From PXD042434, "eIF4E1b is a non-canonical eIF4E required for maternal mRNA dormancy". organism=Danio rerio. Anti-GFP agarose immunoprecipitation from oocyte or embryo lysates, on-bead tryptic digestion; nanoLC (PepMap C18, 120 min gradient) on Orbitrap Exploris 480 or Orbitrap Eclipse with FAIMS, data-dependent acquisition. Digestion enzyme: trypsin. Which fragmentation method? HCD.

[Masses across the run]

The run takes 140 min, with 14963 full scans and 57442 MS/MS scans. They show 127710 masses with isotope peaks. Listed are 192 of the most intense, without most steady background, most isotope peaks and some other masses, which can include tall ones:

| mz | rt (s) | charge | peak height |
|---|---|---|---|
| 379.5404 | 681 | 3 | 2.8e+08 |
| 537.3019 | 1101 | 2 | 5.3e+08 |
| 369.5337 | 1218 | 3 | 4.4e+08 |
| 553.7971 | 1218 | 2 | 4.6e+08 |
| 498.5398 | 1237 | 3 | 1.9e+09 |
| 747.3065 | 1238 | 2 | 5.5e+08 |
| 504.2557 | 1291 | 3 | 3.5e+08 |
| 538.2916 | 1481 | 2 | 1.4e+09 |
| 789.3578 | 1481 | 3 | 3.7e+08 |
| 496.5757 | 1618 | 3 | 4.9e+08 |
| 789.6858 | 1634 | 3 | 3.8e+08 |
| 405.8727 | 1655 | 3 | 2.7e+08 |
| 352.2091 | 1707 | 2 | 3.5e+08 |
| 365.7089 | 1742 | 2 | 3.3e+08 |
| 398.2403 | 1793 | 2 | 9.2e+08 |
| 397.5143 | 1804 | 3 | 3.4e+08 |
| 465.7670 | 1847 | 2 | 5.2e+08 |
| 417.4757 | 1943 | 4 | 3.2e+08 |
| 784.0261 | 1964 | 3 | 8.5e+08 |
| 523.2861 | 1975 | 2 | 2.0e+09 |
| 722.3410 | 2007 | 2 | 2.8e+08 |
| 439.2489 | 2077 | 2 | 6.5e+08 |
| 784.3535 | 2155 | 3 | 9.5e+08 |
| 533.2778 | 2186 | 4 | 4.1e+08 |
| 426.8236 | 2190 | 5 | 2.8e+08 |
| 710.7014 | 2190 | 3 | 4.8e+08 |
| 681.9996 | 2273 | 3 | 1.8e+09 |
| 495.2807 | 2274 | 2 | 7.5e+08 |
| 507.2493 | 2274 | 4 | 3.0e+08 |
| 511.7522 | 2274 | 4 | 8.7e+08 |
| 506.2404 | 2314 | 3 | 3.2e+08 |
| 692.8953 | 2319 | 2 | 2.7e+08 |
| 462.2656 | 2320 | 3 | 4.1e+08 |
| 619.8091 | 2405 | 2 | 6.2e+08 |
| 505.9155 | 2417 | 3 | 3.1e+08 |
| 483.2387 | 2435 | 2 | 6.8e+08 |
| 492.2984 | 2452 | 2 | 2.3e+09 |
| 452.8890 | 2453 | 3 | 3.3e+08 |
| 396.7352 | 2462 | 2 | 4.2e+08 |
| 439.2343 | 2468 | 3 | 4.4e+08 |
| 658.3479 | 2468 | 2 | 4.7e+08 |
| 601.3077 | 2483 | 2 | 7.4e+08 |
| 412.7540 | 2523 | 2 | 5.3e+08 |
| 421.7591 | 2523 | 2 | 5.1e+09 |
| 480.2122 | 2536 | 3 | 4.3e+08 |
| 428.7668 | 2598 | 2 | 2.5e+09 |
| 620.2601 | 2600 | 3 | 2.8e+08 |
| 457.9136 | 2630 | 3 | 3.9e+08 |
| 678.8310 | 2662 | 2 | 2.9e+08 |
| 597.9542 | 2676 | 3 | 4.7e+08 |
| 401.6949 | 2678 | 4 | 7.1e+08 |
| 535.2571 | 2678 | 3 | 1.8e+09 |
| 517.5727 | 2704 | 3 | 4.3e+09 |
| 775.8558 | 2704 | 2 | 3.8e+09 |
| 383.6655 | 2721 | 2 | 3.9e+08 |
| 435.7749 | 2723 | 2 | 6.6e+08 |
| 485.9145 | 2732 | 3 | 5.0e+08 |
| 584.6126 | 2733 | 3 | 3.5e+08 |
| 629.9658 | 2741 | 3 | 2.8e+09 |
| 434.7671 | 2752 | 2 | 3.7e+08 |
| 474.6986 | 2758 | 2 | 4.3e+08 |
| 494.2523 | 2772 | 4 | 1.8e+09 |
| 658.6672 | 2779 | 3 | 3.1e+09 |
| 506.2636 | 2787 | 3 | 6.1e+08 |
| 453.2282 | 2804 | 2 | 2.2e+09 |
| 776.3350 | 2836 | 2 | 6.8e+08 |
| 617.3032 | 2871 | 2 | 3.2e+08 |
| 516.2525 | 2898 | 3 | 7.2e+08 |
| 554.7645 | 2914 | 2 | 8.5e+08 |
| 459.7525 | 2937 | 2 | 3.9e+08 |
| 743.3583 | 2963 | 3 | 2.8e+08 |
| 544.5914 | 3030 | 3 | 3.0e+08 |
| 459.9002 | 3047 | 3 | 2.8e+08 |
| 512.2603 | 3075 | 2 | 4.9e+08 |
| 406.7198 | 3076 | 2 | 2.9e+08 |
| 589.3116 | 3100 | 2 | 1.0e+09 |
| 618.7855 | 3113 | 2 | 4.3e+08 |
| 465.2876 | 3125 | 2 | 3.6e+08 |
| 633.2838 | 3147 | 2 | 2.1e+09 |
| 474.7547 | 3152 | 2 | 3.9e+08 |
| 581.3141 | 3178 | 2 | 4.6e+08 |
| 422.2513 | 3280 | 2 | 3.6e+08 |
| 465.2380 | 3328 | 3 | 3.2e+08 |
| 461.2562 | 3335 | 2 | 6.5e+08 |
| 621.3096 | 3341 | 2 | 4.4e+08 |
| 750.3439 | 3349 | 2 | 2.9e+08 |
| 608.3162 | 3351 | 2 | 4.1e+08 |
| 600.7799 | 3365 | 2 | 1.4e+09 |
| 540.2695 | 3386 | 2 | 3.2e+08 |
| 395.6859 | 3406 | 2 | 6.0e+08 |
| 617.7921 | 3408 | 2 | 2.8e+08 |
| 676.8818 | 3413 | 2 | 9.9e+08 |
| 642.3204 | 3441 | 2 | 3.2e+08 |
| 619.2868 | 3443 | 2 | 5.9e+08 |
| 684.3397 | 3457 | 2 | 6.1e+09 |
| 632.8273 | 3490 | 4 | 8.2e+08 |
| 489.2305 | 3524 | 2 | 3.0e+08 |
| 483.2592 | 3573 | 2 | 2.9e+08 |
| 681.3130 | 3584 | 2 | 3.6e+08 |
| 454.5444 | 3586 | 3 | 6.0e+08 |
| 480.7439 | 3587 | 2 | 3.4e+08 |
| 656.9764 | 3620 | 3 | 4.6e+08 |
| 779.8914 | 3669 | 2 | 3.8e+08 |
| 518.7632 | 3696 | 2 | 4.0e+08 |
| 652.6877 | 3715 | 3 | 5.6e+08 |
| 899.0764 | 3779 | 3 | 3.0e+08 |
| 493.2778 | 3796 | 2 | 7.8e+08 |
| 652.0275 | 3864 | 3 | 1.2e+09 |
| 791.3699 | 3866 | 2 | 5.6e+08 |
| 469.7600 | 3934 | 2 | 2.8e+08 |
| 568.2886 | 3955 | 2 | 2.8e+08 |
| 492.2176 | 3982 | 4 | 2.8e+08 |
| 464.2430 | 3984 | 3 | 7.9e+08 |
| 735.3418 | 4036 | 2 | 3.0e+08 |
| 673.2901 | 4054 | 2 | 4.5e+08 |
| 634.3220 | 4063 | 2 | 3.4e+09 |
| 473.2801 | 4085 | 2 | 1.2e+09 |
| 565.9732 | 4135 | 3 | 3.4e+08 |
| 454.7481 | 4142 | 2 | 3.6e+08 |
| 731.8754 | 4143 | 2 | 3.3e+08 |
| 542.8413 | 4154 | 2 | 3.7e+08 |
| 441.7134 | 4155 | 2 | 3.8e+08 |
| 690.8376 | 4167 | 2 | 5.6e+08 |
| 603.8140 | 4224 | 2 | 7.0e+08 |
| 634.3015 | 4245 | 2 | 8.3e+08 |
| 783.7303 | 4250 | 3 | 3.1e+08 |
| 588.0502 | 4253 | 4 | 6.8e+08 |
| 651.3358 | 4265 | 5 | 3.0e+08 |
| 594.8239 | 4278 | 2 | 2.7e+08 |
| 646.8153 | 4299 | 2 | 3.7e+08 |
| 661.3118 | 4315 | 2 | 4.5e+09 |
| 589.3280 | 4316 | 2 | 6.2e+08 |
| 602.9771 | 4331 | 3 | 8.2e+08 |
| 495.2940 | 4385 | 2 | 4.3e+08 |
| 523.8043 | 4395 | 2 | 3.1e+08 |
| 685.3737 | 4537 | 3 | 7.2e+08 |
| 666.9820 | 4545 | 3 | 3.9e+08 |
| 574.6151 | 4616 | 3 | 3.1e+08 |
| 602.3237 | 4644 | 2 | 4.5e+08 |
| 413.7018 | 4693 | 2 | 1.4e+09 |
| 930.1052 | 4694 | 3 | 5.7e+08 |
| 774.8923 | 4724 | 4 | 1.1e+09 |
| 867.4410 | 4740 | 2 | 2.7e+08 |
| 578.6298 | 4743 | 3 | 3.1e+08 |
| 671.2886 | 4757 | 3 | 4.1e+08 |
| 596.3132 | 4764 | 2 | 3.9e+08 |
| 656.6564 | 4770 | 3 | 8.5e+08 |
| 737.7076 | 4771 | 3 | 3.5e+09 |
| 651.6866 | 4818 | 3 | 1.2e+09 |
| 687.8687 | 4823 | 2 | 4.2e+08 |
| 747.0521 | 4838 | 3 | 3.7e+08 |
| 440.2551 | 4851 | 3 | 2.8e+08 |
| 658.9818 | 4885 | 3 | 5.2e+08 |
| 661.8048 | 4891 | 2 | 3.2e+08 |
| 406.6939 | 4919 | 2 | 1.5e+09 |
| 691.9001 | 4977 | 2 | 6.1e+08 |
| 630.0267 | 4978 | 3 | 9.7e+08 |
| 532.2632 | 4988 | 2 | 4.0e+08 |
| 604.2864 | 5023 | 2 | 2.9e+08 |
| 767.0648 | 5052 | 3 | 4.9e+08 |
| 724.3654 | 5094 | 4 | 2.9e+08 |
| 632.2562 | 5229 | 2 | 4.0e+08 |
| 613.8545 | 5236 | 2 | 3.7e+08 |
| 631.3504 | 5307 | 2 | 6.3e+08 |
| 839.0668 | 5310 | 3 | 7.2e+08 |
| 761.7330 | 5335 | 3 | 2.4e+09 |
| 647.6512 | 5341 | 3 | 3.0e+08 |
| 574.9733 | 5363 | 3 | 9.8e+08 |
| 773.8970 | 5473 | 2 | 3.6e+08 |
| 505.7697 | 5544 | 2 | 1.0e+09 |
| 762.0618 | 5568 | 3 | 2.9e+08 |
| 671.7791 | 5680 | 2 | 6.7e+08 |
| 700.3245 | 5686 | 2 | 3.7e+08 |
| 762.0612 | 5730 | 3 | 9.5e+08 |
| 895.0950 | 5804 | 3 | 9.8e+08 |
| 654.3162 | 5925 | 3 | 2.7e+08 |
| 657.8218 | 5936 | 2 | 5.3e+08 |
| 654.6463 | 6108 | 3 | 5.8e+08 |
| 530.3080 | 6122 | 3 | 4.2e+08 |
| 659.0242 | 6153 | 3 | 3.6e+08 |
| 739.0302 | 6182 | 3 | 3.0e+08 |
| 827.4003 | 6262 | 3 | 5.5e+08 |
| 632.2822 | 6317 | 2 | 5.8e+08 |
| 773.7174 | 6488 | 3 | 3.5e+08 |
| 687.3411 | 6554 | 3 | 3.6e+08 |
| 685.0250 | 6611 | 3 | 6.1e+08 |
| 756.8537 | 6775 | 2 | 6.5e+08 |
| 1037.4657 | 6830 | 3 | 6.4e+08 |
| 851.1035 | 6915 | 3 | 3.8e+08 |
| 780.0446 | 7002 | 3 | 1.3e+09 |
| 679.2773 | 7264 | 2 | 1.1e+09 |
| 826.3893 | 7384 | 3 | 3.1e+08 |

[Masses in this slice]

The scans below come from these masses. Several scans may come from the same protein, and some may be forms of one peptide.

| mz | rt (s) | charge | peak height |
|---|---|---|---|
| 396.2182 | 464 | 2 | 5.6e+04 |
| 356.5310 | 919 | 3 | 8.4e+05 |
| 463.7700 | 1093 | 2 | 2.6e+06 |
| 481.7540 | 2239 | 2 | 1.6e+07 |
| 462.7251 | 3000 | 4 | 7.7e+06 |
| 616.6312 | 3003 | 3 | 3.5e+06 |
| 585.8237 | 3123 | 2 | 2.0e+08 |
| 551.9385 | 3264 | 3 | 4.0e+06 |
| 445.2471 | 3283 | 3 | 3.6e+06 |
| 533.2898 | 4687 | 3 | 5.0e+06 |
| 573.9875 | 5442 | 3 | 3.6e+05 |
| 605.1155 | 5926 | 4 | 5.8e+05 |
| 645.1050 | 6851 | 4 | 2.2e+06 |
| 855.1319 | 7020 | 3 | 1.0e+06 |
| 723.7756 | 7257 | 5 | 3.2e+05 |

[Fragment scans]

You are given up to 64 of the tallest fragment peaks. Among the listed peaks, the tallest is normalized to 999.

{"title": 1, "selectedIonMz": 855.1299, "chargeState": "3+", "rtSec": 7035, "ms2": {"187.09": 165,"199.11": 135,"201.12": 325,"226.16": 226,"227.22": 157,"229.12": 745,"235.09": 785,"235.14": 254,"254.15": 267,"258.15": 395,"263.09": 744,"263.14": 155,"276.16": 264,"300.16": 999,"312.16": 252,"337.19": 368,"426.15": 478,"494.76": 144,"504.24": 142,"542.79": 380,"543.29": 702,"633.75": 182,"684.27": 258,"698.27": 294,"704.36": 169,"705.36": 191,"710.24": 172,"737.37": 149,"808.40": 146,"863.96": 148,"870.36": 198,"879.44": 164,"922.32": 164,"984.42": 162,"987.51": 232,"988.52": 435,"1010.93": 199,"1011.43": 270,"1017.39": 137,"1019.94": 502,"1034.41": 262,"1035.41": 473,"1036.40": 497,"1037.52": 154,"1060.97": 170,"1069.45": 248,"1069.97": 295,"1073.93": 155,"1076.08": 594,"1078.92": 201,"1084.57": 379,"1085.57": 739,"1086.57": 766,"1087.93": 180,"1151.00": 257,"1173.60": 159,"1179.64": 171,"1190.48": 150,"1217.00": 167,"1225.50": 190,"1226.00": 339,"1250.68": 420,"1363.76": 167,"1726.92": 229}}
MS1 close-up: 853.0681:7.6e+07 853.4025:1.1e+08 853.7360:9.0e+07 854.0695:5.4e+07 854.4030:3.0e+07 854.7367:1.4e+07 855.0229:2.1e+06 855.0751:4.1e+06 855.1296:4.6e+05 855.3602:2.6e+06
Ranked matches:
1. VEALPVDLPEHIASASFETLAVVR (confidence 90%)
Matched peaks:
a2	201.12
b2	229.12
b3	300.16
y16^2	863.96
y20^2	1076.08
y11	1179.64
y12	1250.68
y13	1363.76
y16	1726.92

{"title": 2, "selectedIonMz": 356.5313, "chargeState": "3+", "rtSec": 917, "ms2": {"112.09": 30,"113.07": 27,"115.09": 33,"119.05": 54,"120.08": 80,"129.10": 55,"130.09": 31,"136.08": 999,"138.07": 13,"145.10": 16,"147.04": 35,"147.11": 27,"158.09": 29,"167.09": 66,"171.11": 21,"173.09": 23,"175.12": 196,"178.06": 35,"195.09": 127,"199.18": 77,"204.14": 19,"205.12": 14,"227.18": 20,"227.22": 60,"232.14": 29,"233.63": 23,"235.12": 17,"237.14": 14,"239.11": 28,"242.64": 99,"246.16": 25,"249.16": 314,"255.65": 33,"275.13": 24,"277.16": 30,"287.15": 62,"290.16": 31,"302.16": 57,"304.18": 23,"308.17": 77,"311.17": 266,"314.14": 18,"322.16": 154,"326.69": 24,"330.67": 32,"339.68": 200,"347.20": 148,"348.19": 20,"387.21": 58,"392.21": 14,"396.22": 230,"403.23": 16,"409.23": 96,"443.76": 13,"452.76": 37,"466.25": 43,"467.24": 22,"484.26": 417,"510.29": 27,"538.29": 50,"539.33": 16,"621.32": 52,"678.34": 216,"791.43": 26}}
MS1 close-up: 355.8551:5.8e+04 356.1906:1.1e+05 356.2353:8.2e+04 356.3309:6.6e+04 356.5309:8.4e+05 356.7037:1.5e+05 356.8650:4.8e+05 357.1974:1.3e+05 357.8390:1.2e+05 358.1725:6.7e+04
Ranked matches:
1. YIIGHHTAR (confidence 99%)
Matched peaks:
immonium R-NH3	112.09
immonium Y	136.08
int TA-CO	145.10
y1-NH3	158.09
int GH-CO	167.09
int IG	171.11
int TA	173.09
y1	175.12
int GH	195.09
int II-CO	199.18
int II	227.18
y4-H2O^2	233.63
int HT	239.11
y4^2	242.64
y2	246.16
a2	249.16
int HH	275.13
b2	277.16
y5-H2O^2	302.16
int IGH	308.17
y5^2	311.17
y6-H2O^2	330.67
y6^2	339.68
y3	347.20
y7-H2O^2	387.21
y7^2	396.22
y8-H2O^2	443.76
y8^2	452.76
y4-H2O	466.25
y4-NH3	467.24
y4	484.26
y5	621.32
y6	678.34
y7	791.43

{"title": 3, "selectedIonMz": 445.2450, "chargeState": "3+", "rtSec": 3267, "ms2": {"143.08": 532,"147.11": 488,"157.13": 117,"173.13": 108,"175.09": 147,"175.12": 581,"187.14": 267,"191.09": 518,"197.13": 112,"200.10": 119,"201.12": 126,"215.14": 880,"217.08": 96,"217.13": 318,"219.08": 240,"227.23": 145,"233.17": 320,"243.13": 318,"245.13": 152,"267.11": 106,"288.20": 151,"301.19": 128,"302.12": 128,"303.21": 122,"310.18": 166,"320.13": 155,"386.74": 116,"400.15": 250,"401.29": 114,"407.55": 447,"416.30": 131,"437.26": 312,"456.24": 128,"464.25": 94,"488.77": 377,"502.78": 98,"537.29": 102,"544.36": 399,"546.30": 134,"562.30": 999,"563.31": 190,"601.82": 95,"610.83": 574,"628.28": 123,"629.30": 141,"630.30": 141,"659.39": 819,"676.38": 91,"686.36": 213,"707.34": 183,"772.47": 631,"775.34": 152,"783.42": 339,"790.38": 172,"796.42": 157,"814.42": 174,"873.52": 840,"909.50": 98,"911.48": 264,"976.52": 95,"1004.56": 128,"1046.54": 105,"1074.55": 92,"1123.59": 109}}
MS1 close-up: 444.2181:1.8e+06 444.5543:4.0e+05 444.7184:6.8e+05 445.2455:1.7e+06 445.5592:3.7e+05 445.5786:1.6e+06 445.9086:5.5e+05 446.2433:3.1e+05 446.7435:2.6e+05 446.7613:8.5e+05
Ranked matches:
1. LESMTLDQLKR (confidence 99%)
Matched peaks:
y1	175.12
int SM-CO	191.09
a2	215.14
int ES	217.08
int SM	219.08
b2	243.13
int SMT-H2O	302.12
y2	303.21
int SMT	320.13
y6^2	386.74
y3	416.30
y7^2	437.26
y8^2	502.78
y9-H2O^2	537.29
y4	544.36
y9^2	546.30
y10-H2O^2	601.82
y5	659.39
y6	772.47
y7	873.52
y8	1004.56
y9-NH3	1074.55

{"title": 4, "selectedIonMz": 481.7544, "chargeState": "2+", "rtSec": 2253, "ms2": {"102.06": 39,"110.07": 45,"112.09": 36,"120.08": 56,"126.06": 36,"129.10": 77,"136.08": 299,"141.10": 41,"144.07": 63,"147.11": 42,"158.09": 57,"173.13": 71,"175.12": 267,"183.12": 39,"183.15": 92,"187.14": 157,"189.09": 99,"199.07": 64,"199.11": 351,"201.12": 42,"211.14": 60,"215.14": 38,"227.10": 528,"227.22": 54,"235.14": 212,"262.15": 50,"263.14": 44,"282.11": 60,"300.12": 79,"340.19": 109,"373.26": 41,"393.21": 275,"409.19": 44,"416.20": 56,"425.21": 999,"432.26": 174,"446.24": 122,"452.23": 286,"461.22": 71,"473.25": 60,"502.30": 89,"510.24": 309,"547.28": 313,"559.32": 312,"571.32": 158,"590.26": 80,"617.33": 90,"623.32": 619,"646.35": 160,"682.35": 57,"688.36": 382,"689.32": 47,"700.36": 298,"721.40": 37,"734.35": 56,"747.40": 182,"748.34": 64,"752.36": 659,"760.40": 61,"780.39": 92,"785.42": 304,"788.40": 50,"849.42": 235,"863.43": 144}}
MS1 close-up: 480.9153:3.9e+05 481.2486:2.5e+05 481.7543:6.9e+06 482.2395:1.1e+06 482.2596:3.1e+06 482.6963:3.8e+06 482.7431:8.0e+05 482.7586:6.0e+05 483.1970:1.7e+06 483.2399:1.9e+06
Ranked matches:
1. IPEITM[+15.9949]SR (confidence 99%)
Matched peaks:
immonium E	102.06
immonium R-NH3	112.09
y1-NH3	158.09
y1	175.12
a2	183.15
b2	211.14
y2	262.15
b3	340.19
y7-CH4SO^2	393.21
y3	409.19
y7-H2O^2	416.20
y7^2	425.21
y4-CH4SO	446.24
y4	510.24
y5-CH4SO	559.32
y5	623.32
y6-CH4SO	688.36
y6-H2O	734.35
y6	752.36
y7-CH4SO	785.42
y7	849.42

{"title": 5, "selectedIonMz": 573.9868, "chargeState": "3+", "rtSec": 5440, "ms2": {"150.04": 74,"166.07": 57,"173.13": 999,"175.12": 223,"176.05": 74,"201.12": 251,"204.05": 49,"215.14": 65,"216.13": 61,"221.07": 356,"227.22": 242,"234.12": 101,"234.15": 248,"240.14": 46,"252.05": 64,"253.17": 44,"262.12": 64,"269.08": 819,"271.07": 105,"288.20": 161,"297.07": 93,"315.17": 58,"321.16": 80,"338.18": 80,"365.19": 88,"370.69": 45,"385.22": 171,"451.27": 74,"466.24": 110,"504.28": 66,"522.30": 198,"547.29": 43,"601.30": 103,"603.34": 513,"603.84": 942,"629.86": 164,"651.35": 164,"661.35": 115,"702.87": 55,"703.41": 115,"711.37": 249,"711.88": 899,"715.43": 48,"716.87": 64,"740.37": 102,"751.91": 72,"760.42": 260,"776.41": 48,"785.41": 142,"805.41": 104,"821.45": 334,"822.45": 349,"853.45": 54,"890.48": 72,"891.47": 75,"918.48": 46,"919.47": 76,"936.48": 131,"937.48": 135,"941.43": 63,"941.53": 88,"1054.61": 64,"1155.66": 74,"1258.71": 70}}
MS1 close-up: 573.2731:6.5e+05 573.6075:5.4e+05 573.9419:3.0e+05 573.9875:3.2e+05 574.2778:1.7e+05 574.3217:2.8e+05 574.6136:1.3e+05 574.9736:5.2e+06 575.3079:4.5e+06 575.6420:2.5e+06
Ranked matches:
1. SLNFIARIPEITMSK (confidence 99%)
Matched peaks:
a2	173.13
b2	201.12
y2-H2O	216.13
y2	234.15
b3	315.17
y3	365.19
y4	466.24
y11^2	629.86
y12^2	703.41
y13-NH3^2	751.91
y13^2	760.42
y7	805.41
y11	1258.71

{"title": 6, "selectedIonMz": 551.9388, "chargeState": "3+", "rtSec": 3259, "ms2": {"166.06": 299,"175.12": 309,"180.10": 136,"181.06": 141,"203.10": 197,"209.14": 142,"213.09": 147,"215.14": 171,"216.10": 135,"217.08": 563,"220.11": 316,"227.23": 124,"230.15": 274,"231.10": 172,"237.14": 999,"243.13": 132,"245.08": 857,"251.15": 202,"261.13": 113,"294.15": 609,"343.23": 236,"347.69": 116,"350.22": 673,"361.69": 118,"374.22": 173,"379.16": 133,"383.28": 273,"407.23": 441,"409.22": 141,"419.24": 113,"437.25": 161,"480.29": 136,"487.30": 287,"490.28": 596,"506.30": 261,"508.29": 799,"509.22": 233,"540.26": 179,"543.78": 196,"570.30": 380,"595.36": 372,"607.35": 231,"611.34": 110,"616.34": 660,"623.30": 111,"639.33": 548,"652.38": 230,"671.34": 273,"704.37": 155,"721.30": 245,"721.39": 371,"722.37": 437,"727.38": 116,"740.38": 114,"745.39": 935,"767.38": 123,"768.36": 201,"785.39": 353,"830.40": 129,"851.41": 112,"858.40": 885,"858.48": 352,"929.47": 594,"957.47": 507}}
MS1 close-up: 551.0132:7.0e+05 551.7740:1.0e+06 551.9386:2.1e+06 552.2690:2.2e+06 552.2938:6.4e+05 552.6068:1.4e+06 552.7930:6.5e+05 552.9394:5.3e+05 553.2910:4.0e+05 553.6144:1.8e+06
Ranked matches:
1. VHLSAMTENTYLM[+15.9949]K (confidence 99%)
Matched peaks:
a2	209.14
y2-CH4SO	230.15
b2	237.14
y2	294.15
y3-CH4SO	343.23
b3	350.22
b7-H2O^2	361.69
int NTY	379.16
y3	407.23
int HLSA	409.22
b4-H2O	419.24
b4	437.25
a5	480.29
b5-H2O	490.28
y4-CH4SO	506.30
b5	508.29
y4	570.30
y5-CH4SO	607.35
a6	611.34
b6	639.33
y5	671.34
y6-CH4SO	721.39
b7-H2O	722.37
b7	740.38
y6-H2O	767.38
y6-NH3	768.36
y6	785.39
b8-H2O	851.41

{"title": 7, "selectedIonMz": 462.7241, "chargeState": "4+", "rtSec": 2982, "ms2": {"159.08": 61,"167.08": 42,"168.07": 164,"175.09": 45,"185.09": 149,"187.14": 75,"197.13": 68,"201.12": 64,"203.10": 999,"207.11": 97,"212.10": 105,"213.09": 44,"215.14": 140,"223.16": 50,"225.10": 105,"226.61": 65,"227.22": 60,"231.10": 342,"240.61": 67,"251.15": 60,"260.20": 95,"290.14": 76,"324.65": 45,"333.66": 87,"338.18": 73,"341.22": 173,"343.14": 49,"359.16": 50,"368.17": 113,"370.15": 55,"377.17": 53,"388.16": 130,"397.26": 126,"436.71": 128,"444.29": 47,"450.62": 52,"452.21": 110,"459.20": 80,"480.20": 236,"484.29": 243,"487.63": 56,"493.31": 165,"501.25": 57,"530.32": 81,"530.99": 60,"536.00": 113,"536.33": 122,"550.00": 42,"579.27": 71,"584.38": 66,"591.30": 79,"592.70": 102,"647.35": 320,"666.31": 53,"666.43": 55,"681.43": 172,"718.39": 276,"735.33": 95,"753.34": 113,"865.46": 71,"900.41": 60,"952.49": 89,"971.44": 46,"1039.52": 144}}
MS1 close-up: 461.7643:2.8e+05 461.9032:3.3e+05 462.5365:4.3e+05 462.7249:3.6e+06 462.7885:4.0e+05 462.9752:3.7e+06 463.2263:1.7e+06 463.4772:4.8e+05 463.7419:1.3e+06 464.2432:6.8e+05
Ranked matches:
1. TEPNMHVSSFAYSHIK (confidence 98%)
Matched peaks:
a2	203.10
b2-H2O	213.09
b2	231.10
y2	260.20
int SHI	338.18
int PNM	343.14
int YSH-H2O	370.15
int YSH	388.16
y3	397.26
int AYSH	459.20
int PNMH	480.20
y4	484.29
int YSHI	501.25
int PNMHV	579.27
y5	647.35
int PNMHVS	666.31
y6	718.39
y7	865.46
y8	952.49
y9	1039.52

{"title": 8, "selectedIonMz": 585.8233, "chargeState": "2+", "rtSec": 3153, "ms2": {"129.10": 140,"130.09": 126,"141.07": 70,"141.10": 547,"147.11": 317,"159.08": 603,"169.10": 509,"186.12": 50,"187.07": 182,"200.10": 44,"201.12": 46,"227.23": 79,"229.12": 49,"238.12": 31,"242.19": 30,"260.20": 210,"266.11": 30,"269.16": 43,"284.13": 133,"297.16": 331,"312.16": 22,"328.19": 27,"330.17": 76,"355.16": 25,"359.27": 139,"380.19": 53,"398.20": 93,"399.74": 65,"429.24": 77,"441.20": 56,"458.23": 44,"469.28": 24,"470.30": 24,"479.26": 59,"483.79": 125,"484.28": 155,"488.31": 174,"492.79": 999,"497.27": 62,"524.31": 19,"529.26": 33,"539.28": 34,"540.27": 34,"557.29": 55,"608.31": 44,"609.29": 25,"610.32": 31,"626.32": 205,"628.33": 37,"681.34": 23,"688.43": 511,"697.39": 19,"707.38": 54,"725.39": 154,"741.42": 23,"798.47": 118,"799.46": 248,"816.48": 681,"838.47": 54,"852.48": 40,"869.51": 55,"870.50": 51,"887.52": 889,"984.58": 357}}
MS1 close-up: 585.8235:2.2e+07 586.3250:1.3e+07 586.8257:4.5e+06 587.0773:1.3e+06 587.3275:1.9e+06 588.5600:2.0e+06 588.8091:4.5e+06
Ranked matches:
1. DAPAQTVEVLK (confidence 99%)
Matched peaks:
y1-H2O	129.10
y1-NH3	130.09
int AP-CO	141.10
y1	147.11
a2	159.08
int AP	169.10
b2	187.07
int AQ	200.10
int TV	201.12
int VE	229.12
y2-H2O	242.19
y2	260.20
b3-H2O	266.11
b3	284.13
int PAQ	297.16
int TVE-H2O	312.16
int VEV	328.19
int TVE	330.17
b4	355.16
y3	359.27
int PAQT	398.20
y7-H2O^2	399.74
int TVEV	429.24
int QTVE	458.23
y4-H2O	470.30
y9-H2O^2	483.79
y9-NH3^2	484.28
y4	488.31
y9^2	492.79
int PAQTV	497.27
int PAQTVE	626.32
y6	688.43
y7-H2O	798.47
y7-NH3	799.46
y7	816.48
y8-H2O	869.51
y8-NH3	870.50
y8	887.52
y9	984.58

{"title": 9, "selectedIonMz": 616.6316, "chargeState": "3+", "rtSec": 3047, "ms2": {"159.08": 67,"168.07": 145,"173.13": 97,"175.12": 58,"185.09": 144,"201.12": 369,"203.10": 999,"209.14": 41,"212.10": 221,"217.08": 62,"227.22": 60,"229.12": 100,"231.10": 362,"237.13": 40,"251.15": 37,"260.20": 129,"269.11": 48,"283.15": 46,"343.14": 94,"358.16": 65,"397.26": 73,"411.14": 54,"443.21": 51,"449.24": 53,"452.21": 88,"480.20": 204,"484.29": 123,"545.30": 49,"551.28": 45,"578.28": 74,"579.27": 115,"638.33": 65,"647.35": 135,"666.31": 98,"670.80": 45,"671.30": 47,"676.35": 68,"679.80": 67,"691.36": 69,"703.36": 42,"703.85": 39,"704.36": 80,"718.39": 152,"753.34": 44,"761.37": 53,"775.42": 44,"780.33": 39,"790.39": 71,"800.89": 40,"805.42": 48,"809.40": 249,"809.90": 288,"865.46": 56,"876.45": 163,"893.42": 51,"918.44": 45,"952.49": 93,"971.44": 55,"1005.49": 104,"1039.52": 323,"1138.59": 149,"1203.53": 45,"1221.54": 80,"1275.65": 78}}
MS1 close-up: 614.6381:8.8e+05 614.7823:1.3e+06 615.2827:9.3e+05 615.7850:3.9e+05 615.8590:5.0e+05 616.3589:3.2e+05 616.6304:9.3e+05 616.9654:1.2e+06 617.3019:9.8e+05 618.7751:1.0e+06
The same neutral mass as scan 7, at another charge. Recurring here: that scan's y2, y3, y4, y5, y6, y7, y8 and y9.
Ranked matches:
1. TEPNMHVSSFAYSHIK (confidence 99%)
Matched peaks:
a2	203.10
int HV-CO	209.14
int PN	212.10
b2	231.10
int HV	237.13
int HI	251.15
y2	260.20
int MH	269.11
int PNM	343.14
y3	397.26
int PNMH	480.20
y4	484.29
int PNMHV	579.27
y11^2	638.33
y5	647.35
int PNMHVS	666.31
y12^2	703.85
y6	718.39
y14-NH3^2	800.89
y14^2	809.40
y14^2 isotope	809.90
y7	865.46
y8	952.49
y9	1039.52
y10	1138.59
y11	1275.65

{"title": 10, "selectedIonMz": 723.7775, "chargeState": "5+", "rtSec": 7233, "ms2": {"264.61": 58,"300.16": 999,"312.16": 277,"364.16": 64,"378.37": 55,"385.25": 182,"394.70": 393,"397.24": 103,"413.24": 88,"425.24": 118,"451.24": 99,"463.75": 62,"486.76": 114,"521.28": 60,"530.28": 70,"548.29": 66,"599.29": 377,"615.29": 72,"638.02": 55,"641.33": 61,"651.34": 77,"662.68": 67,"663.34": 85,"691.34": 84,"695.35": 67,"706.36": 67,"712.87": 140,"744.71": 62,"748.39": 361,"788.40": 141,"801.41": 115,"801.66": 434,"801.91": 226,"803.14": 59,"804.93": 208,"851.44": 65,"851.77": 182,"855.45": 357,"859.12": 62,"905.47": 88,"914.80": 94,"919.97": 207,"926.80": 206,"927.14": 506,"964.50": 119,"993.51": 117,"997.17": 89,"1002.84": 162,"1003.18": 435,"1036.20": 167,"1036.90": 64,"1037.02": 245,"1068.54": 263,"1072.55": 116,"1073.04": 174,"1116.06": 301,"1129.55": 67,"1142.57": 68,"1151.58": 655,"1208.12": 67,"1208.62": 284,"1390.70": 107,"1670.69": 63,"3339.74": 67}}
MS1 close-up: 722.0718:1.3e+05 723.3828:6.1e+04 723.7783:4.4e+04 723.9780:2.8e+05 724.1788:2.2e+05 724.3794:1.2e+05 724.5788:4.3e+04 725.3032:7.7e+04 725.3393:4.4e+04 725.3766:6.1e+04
Ranked matches:
1. VEALPVDLPEHIASASFETLAVVRNIEDHSAER (confidence 99%)
Matched peaks:
b3	300.16
int PVD	312.16
int PEH	364.16
a4	385.25
b4	413.24
int LPVD	425.24
int PEHIA	548.29
y5	599.29
int PVDLPE	651.34
y17^3	662.68
y12^2	712.87
y13^2	748.39
y14^2	804.93
y23^3	851.44
y23^3 isotope	851.77
y15^2	855.45
y16^2	919.97
y25^3	926.80
y25^3 isotope	927.14
y26^3	964.50
y17^2	993.51
y27^3	1002.84
y27^3 isotope	1003.18
y18^2	1037.02
y19^2	1072.55
y19^2 isotope	1073.04
y20^2	1116.06
y21-H2O^2	1142.57
y21^2	1151.58
y22^2	1208.12

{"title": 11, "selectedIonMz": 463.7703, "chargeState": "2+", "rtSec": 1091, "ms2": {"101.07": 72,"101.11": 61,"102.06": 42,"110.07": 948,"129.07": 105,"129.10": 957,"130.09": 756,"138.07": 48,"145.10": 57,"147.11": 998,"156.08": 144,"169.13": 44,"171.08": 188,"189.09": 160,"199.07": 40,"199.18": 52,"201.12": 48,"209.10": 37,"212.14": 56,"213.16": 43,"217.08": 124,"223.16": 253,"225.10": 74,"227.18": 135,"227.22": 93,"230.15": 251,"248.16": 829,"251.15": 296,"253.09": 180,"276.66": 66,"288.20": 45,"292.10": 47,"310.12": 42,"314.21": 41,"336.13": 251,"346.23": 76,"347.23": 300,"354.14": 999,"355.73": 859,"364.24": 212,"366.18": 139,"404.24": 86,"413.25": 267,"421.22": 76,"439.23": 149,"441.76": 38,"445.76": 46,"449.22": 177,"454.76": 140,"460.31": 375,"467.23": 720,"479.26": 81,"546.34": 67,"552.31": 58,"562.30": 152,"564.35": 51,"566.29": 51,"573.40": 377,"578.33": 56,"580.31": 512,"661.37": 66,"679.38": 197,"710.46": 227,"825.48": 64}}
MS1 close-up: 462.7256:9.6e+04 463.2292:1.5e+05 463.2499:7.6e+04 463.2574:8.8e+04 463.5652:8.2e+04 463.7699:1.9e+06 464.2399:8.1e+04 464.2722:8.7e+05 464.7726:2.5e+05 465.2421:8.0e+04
Ranked matches:
1. TN[+0.9840]HIIVTK (confidence 99%)
Matched peaks:
immonium K	101.11
immonium H	110.07
y1-H2O	129.10
y1-NH3	130.09
y1	147.11
a2	189.09
b2-H2O	199.07
int II-CO	199.18
int VT	201.12
int IV	213.16
b2	217.08
int HI-CO	223.16
int N[+0.9840]H-CO	225.10
int II	227.18
y2-H2O	230.15
y2	248.16
int HI	251.15
int N[+0.9840]H	253.09
int IVT	314.21
b3-H2O	336.13
y3	347.23
b3	354.14
y6^2	355.73
int HII	364.24
int N[+0.9840]HI	366.18
y7-H2O^2	404.24
y7^2	413.25
a4	439.23
b4-H2O	449.22
p-H2O^2	454.76
y4	460.31
b4	467.23
int N[+0.9840]HII	479.26
a5	552.31
b5-H2O	562.30
y5	573.40
b5	580.31
b6-H2O	661.37
b6	679.38
y6	710.46
y7	825.48

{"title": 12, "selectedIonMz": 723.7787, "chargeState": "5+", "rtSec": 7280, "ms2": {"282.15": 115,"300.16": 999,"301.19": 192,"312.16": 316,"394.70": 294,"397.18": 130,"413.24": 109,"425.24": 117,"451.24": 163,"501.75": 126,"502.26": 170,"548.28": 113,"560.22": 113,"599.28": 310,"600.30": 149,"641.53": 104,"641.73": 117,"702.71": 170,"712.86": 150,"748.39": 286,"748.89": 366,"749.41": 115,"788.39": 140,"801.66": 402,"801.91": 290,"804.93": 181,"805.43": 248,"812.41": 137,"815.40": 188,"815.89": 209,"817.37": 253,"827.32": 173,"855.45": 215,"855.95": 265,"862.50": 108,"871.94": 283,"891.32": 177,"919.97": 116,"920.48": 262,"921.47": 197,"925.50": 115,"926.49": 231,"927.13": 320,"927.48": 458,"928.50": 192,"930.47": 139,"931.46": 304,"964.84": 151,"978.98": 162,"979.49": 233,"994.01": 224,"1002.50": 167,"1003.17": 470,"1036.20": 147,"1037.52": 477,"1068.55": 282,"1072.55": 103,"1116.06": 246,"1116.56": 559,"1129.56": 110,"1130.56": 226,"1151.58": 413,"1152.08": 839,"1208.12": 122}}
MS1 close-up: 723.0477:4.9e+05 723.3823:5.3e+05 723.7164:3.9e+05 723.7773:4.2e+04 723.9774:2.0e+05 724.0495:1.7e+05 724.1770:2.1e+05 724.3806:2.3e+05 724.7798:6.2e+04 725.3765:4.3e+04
The same precursor as scan 10. Shared peaks include that scan's y13^2, y14^2, y15^2, y16^2, y19^2, y20^2, y21^2 and y22^2.
Ranked matches:
1. VEALPVDLPEHIASASFETLAVVRNIEDHSAER (confidence 90%)
Matched peaks:
b3-H2O	282.15
b3	300.16
int PVD	312.16
b4	413.24
int LPVD	425.24
int PEHIA	548.28
y5	599.28
y12^2	712.86
y13^2	748.39
y13^2 isotope	748.89
y14^2	804.93
y14^2 isotope	805.43
y15^2	855.45
y15^2 isotope	855.95
y16^2	919.97
y19^2	1072.55
y20^2	1116.06
y20^2 isotope	1116.56
y21^2	1151.58
y21^2 isotope	1152.08
y22^2	1208.12

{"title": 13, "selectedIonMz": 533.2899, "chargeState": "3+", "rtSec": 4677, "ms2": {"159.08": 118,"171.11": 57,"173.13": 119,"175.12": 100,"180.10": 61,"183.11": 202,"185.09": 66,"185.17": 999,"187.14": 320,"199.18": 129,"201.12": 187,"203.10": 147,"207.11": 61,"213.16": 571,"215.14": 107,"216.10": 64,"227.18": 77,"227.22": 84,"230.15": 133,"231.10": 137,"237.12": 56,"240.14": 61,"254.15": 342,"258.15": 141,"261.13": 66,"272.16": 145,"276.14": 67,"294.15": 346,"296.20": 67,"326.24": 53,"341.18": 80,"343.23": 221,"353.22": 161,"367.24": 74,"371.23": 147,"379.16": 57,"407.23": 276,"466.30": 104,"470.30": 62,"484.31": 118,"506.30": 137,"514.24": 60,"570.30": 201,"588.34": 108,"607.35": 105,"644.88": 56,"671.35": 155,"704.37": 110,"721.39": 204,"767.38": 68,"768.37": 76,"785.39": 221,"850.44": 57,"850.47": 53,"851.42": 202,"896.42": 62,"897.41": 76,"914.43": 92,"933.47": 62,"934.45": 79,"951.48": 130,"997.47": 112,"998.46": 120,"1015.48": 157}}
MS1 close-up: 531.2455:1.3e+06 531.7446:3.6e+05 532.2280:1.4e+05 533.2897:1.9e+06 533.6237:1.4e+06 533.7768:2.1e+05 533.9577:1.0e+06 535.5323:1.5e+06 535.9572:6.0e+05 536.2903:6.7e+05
Ranked matches:
1. VLLSAVTENTYLM[+15.9949]K (confidence 99%)
Matched peaks:
int SA	159.08
int AV	171.11
int LS-CO	173.13
int LS-H2O	183.11
a2	185.17
int LL-CO	199.18
int LS	201.12
int TE-CO	203.10
b2	213.16
int NT	216.10
int LL	227.18
y2-CH4SO	230.15
int TE	231.10
int SAV-H2O	240.14
int LSA-H2O	254.15
int SAV	258.15
int LM[+15.9949]	261.13
int LSA	272.16
y2-H2O	276.14
y2	294.15
b3	326.24
y3-CH4SO	343.23
int LSAV	371.23
int NTY	379.16
y3	407.23
b5-H2O	466.30
b5	484.31
y4-CH4SO	506.30
y4	570.30
y5-CH4SO	607.35
y5	671.35
y6-CH4SO	721.39
y6-H2O	767.38
y6-NH3	768.37
y6	785.39
y7-CH4SO	850.44
y7-H2O	896.42
y7-NH3	897.41
y7	914.43
y8-CH4SO	951.48
y8-H2O	997.47
y8-NH3	998.46
y8	1015.48

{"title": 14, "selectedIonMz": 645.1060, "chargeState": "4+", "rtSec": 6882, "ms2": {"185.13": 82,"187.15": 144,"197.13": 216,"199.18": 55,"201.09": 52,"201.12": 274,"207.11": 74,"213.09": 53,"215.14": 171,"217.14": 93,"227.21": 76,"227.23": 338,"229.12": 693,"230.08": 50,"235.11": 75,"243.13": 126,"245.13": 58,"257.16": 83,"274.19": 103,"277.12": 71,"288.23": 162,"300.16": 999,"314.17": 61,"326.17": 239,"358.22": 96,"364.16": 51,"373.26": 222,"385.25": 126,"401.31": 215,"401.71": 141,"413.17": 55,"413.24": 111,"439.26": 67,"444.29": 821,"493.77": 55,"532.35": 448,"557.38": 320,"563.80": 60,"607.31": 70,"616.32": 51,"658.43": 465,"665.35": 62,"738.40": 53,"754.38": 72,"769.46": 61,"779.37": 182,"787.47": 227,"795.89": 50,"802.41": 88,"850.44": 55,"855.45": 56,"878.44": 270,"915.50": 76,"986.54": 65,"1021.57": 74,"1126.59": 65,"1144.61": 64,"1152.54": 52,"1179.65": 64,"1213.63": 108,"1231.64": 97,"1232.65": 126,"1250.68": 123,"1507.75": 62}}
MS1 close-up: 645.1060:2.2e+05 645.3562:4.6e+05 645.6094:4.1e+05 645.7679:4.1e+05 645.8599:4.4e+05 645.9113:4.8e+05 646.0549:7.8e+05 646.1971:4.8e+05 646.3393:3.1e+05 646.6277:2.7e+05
Ranked matches:
1. VEALPVELPEHIASASFETLAVVR (confidence 99%)
Matched peaks:
int AL	185.13
int TL-CO	187.15
int PV	197.13
int EA	201.09
a2	201.12
int SF-CO	207.11
int TL	215.14
b2	229.12
int SF	235.11
int EL	243.13
y2-NH3	257.16
y2	274.19
int FE	277.12
b3	300.16
int EAL	314.17
int PVE	326.17
int PEH	364.16
y3	373.26
a4	385.25
b4	413.24
int LPVE	439.26
y4	444.29
y5	557.38
y6	658.43
int PVELPE	665.35
b7	738.40
y7-H2O	769.46
y7	787.47
y16-NH3^2	855.45
y9	1021.57
y11	1179.65
y12	1250.68

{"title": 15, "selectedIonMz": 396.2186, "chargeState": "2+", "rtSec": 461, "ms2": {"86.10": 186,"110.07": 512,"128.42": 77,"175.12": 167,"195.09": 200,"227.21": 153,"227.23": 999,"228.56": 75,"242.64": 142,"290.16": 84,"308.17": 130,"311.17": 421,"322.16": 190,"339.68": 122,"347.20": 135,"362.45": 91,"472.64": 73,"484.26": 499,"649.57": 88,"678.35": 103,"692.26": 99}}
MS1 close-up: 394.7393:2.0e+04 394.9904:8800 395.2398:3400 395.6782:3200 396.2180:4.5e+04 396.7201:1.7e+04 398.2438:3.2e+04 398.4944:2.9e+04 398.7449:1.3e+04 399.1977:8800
Compared with scan 2, the neutral mass is about 276.15 Da lighter. The peaks in common include scan 2's y1, y3, y4, y4^2, y5^2, y6 and y6^2.
Ranked matches:
1. IGHHTAR (confidence 99%)
Matched peaks:
immonium L/I	86.10
immonium H	110.07
y1	175.12
int GH	195.09
y4^2	242.64
b3-H2O	290.16
b3	308.17
y5^2	311.17
y6^2	339.68
y3	347.20
y4	484.26
y6	678.35

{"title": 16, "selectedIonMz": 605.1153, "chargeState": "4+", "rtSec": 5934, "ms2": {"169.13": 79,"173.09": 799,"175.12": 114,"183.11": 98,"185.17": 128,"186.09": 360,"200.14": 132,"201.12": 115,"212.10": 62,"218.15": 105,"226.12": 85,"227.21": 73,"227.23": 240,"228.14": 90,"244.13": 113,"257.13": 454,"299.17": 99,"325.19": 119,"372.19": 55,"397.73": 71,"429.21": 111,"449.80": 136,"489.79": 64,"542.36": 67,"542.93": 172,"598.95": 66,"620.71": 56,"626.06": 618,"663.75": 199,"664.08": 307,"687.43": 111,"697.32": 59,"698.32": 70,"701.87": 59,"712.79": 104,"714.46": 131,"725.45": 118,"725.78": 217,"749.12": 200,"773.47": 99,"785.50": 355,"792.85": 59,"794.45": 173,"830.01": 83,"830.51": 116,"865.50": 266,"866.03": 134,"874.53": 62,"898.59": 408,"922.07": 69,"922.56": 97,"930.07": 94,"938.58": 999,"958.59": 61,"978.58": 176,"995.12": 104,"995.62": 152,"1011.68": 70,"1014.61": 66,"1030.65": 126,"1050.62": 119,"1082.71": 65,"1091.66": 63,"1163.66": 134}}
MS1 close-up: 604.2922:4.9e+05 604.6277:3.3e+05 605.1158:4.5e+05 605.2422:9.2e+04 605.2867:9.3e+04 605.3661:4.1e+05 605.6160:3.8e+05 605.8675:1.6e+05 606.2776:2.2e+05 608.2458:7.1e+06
Ranked matches:
1. TAANALPVRVQVDAILALRNIAK (confidence 99%)
Matched peaks:
b2	173.09
int AN	186.09
y2-H2O	200.14
y2-NH3	201.12
y2	218.15
b3-H2O	226.12
int VQ	228.14
b3	244.13
int AAN	257.13
int NAL	299.17
b5	429.21
y8^2	449.80
y17^3	626.06
y18^3	663.75
y18^3 isotope	664.08
y19^3	687.43
y6	714.46
y20^3	725.45
y20^3 isotope	725.78
y21^3	749.12
y7	785.50
y8	898.59
y17-NH3^2	930.07
y17^2	938.58
b19-NH3^2	978.58
y18^2	995.12
y18^2 isotope	995.62
y9	1011.68
y19^2	1030.65
y10	1082.71
b21-H2O^2	1091.66

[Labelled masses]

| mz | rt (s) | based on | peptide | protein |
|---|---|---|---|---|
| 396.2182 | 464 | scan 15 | IGHHTAR | a variant or close relative of vtg1 |
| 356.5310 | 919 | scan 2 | YIIGHHTAR | a variant or close relative of vtg1 |
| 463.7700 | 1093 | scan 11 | TN[+0.9840]HIIVTK | a variant or close relative of vtg1 |
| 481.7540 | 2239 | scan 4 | IPEITM[+15.9949]SR | a variant or close relative of vtg1 |
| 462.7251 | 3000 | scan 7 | TEPNMHVSSFAYSHIK | a variant or close relative of vtg1 |
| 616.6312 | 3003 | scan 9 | TEPNMHVSSFAYSHIK | a variant or close relative of vtg1 |
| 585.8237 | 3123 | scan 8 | DAPAQTVEVLK | a variant or close relative of vtg1 |
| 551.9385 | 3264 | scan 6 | VHLSAMTENTYLM[+15.9949]K | a variant or close relative of vtg1 |
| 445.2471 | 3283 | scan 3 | LESMTLDQLKR | a variant or close relative of vtg1 |
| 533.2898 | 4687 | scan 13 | VLLSAVTENTYLM[+15.9949]K | a variant or close relative of vtg1 |
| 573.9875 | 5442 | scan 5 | SLNFIARIPEITMSK | a variant or close relative of vtg1 |
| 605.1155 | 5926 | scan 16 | TAANALPVRVQVDAILALRNIAK | a variant or close relative of vtg1 |
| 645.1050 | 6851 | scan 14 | VEALPVELPEHIASASFETLAVVR | a variant or close relative of vtg1 |
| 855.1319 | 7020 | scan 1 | VEALPVDLPEHIASASFETLAVVR | a variant or close relative of vtg1 |
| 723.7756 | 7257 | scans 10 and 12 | VEALPVDLPEHIASASFETLAVVRNIEDHSAER | a variant or close relative of vtg1 |

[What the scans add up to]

- Scans 1, 2, 3, 4, 5, 6, 7, 8, 9, 10, 11, 12, 13, 14, 15 and 16: 14 peptides of Vitellogenin 1 (vtg1, Q1LWN2) or of its close relatives.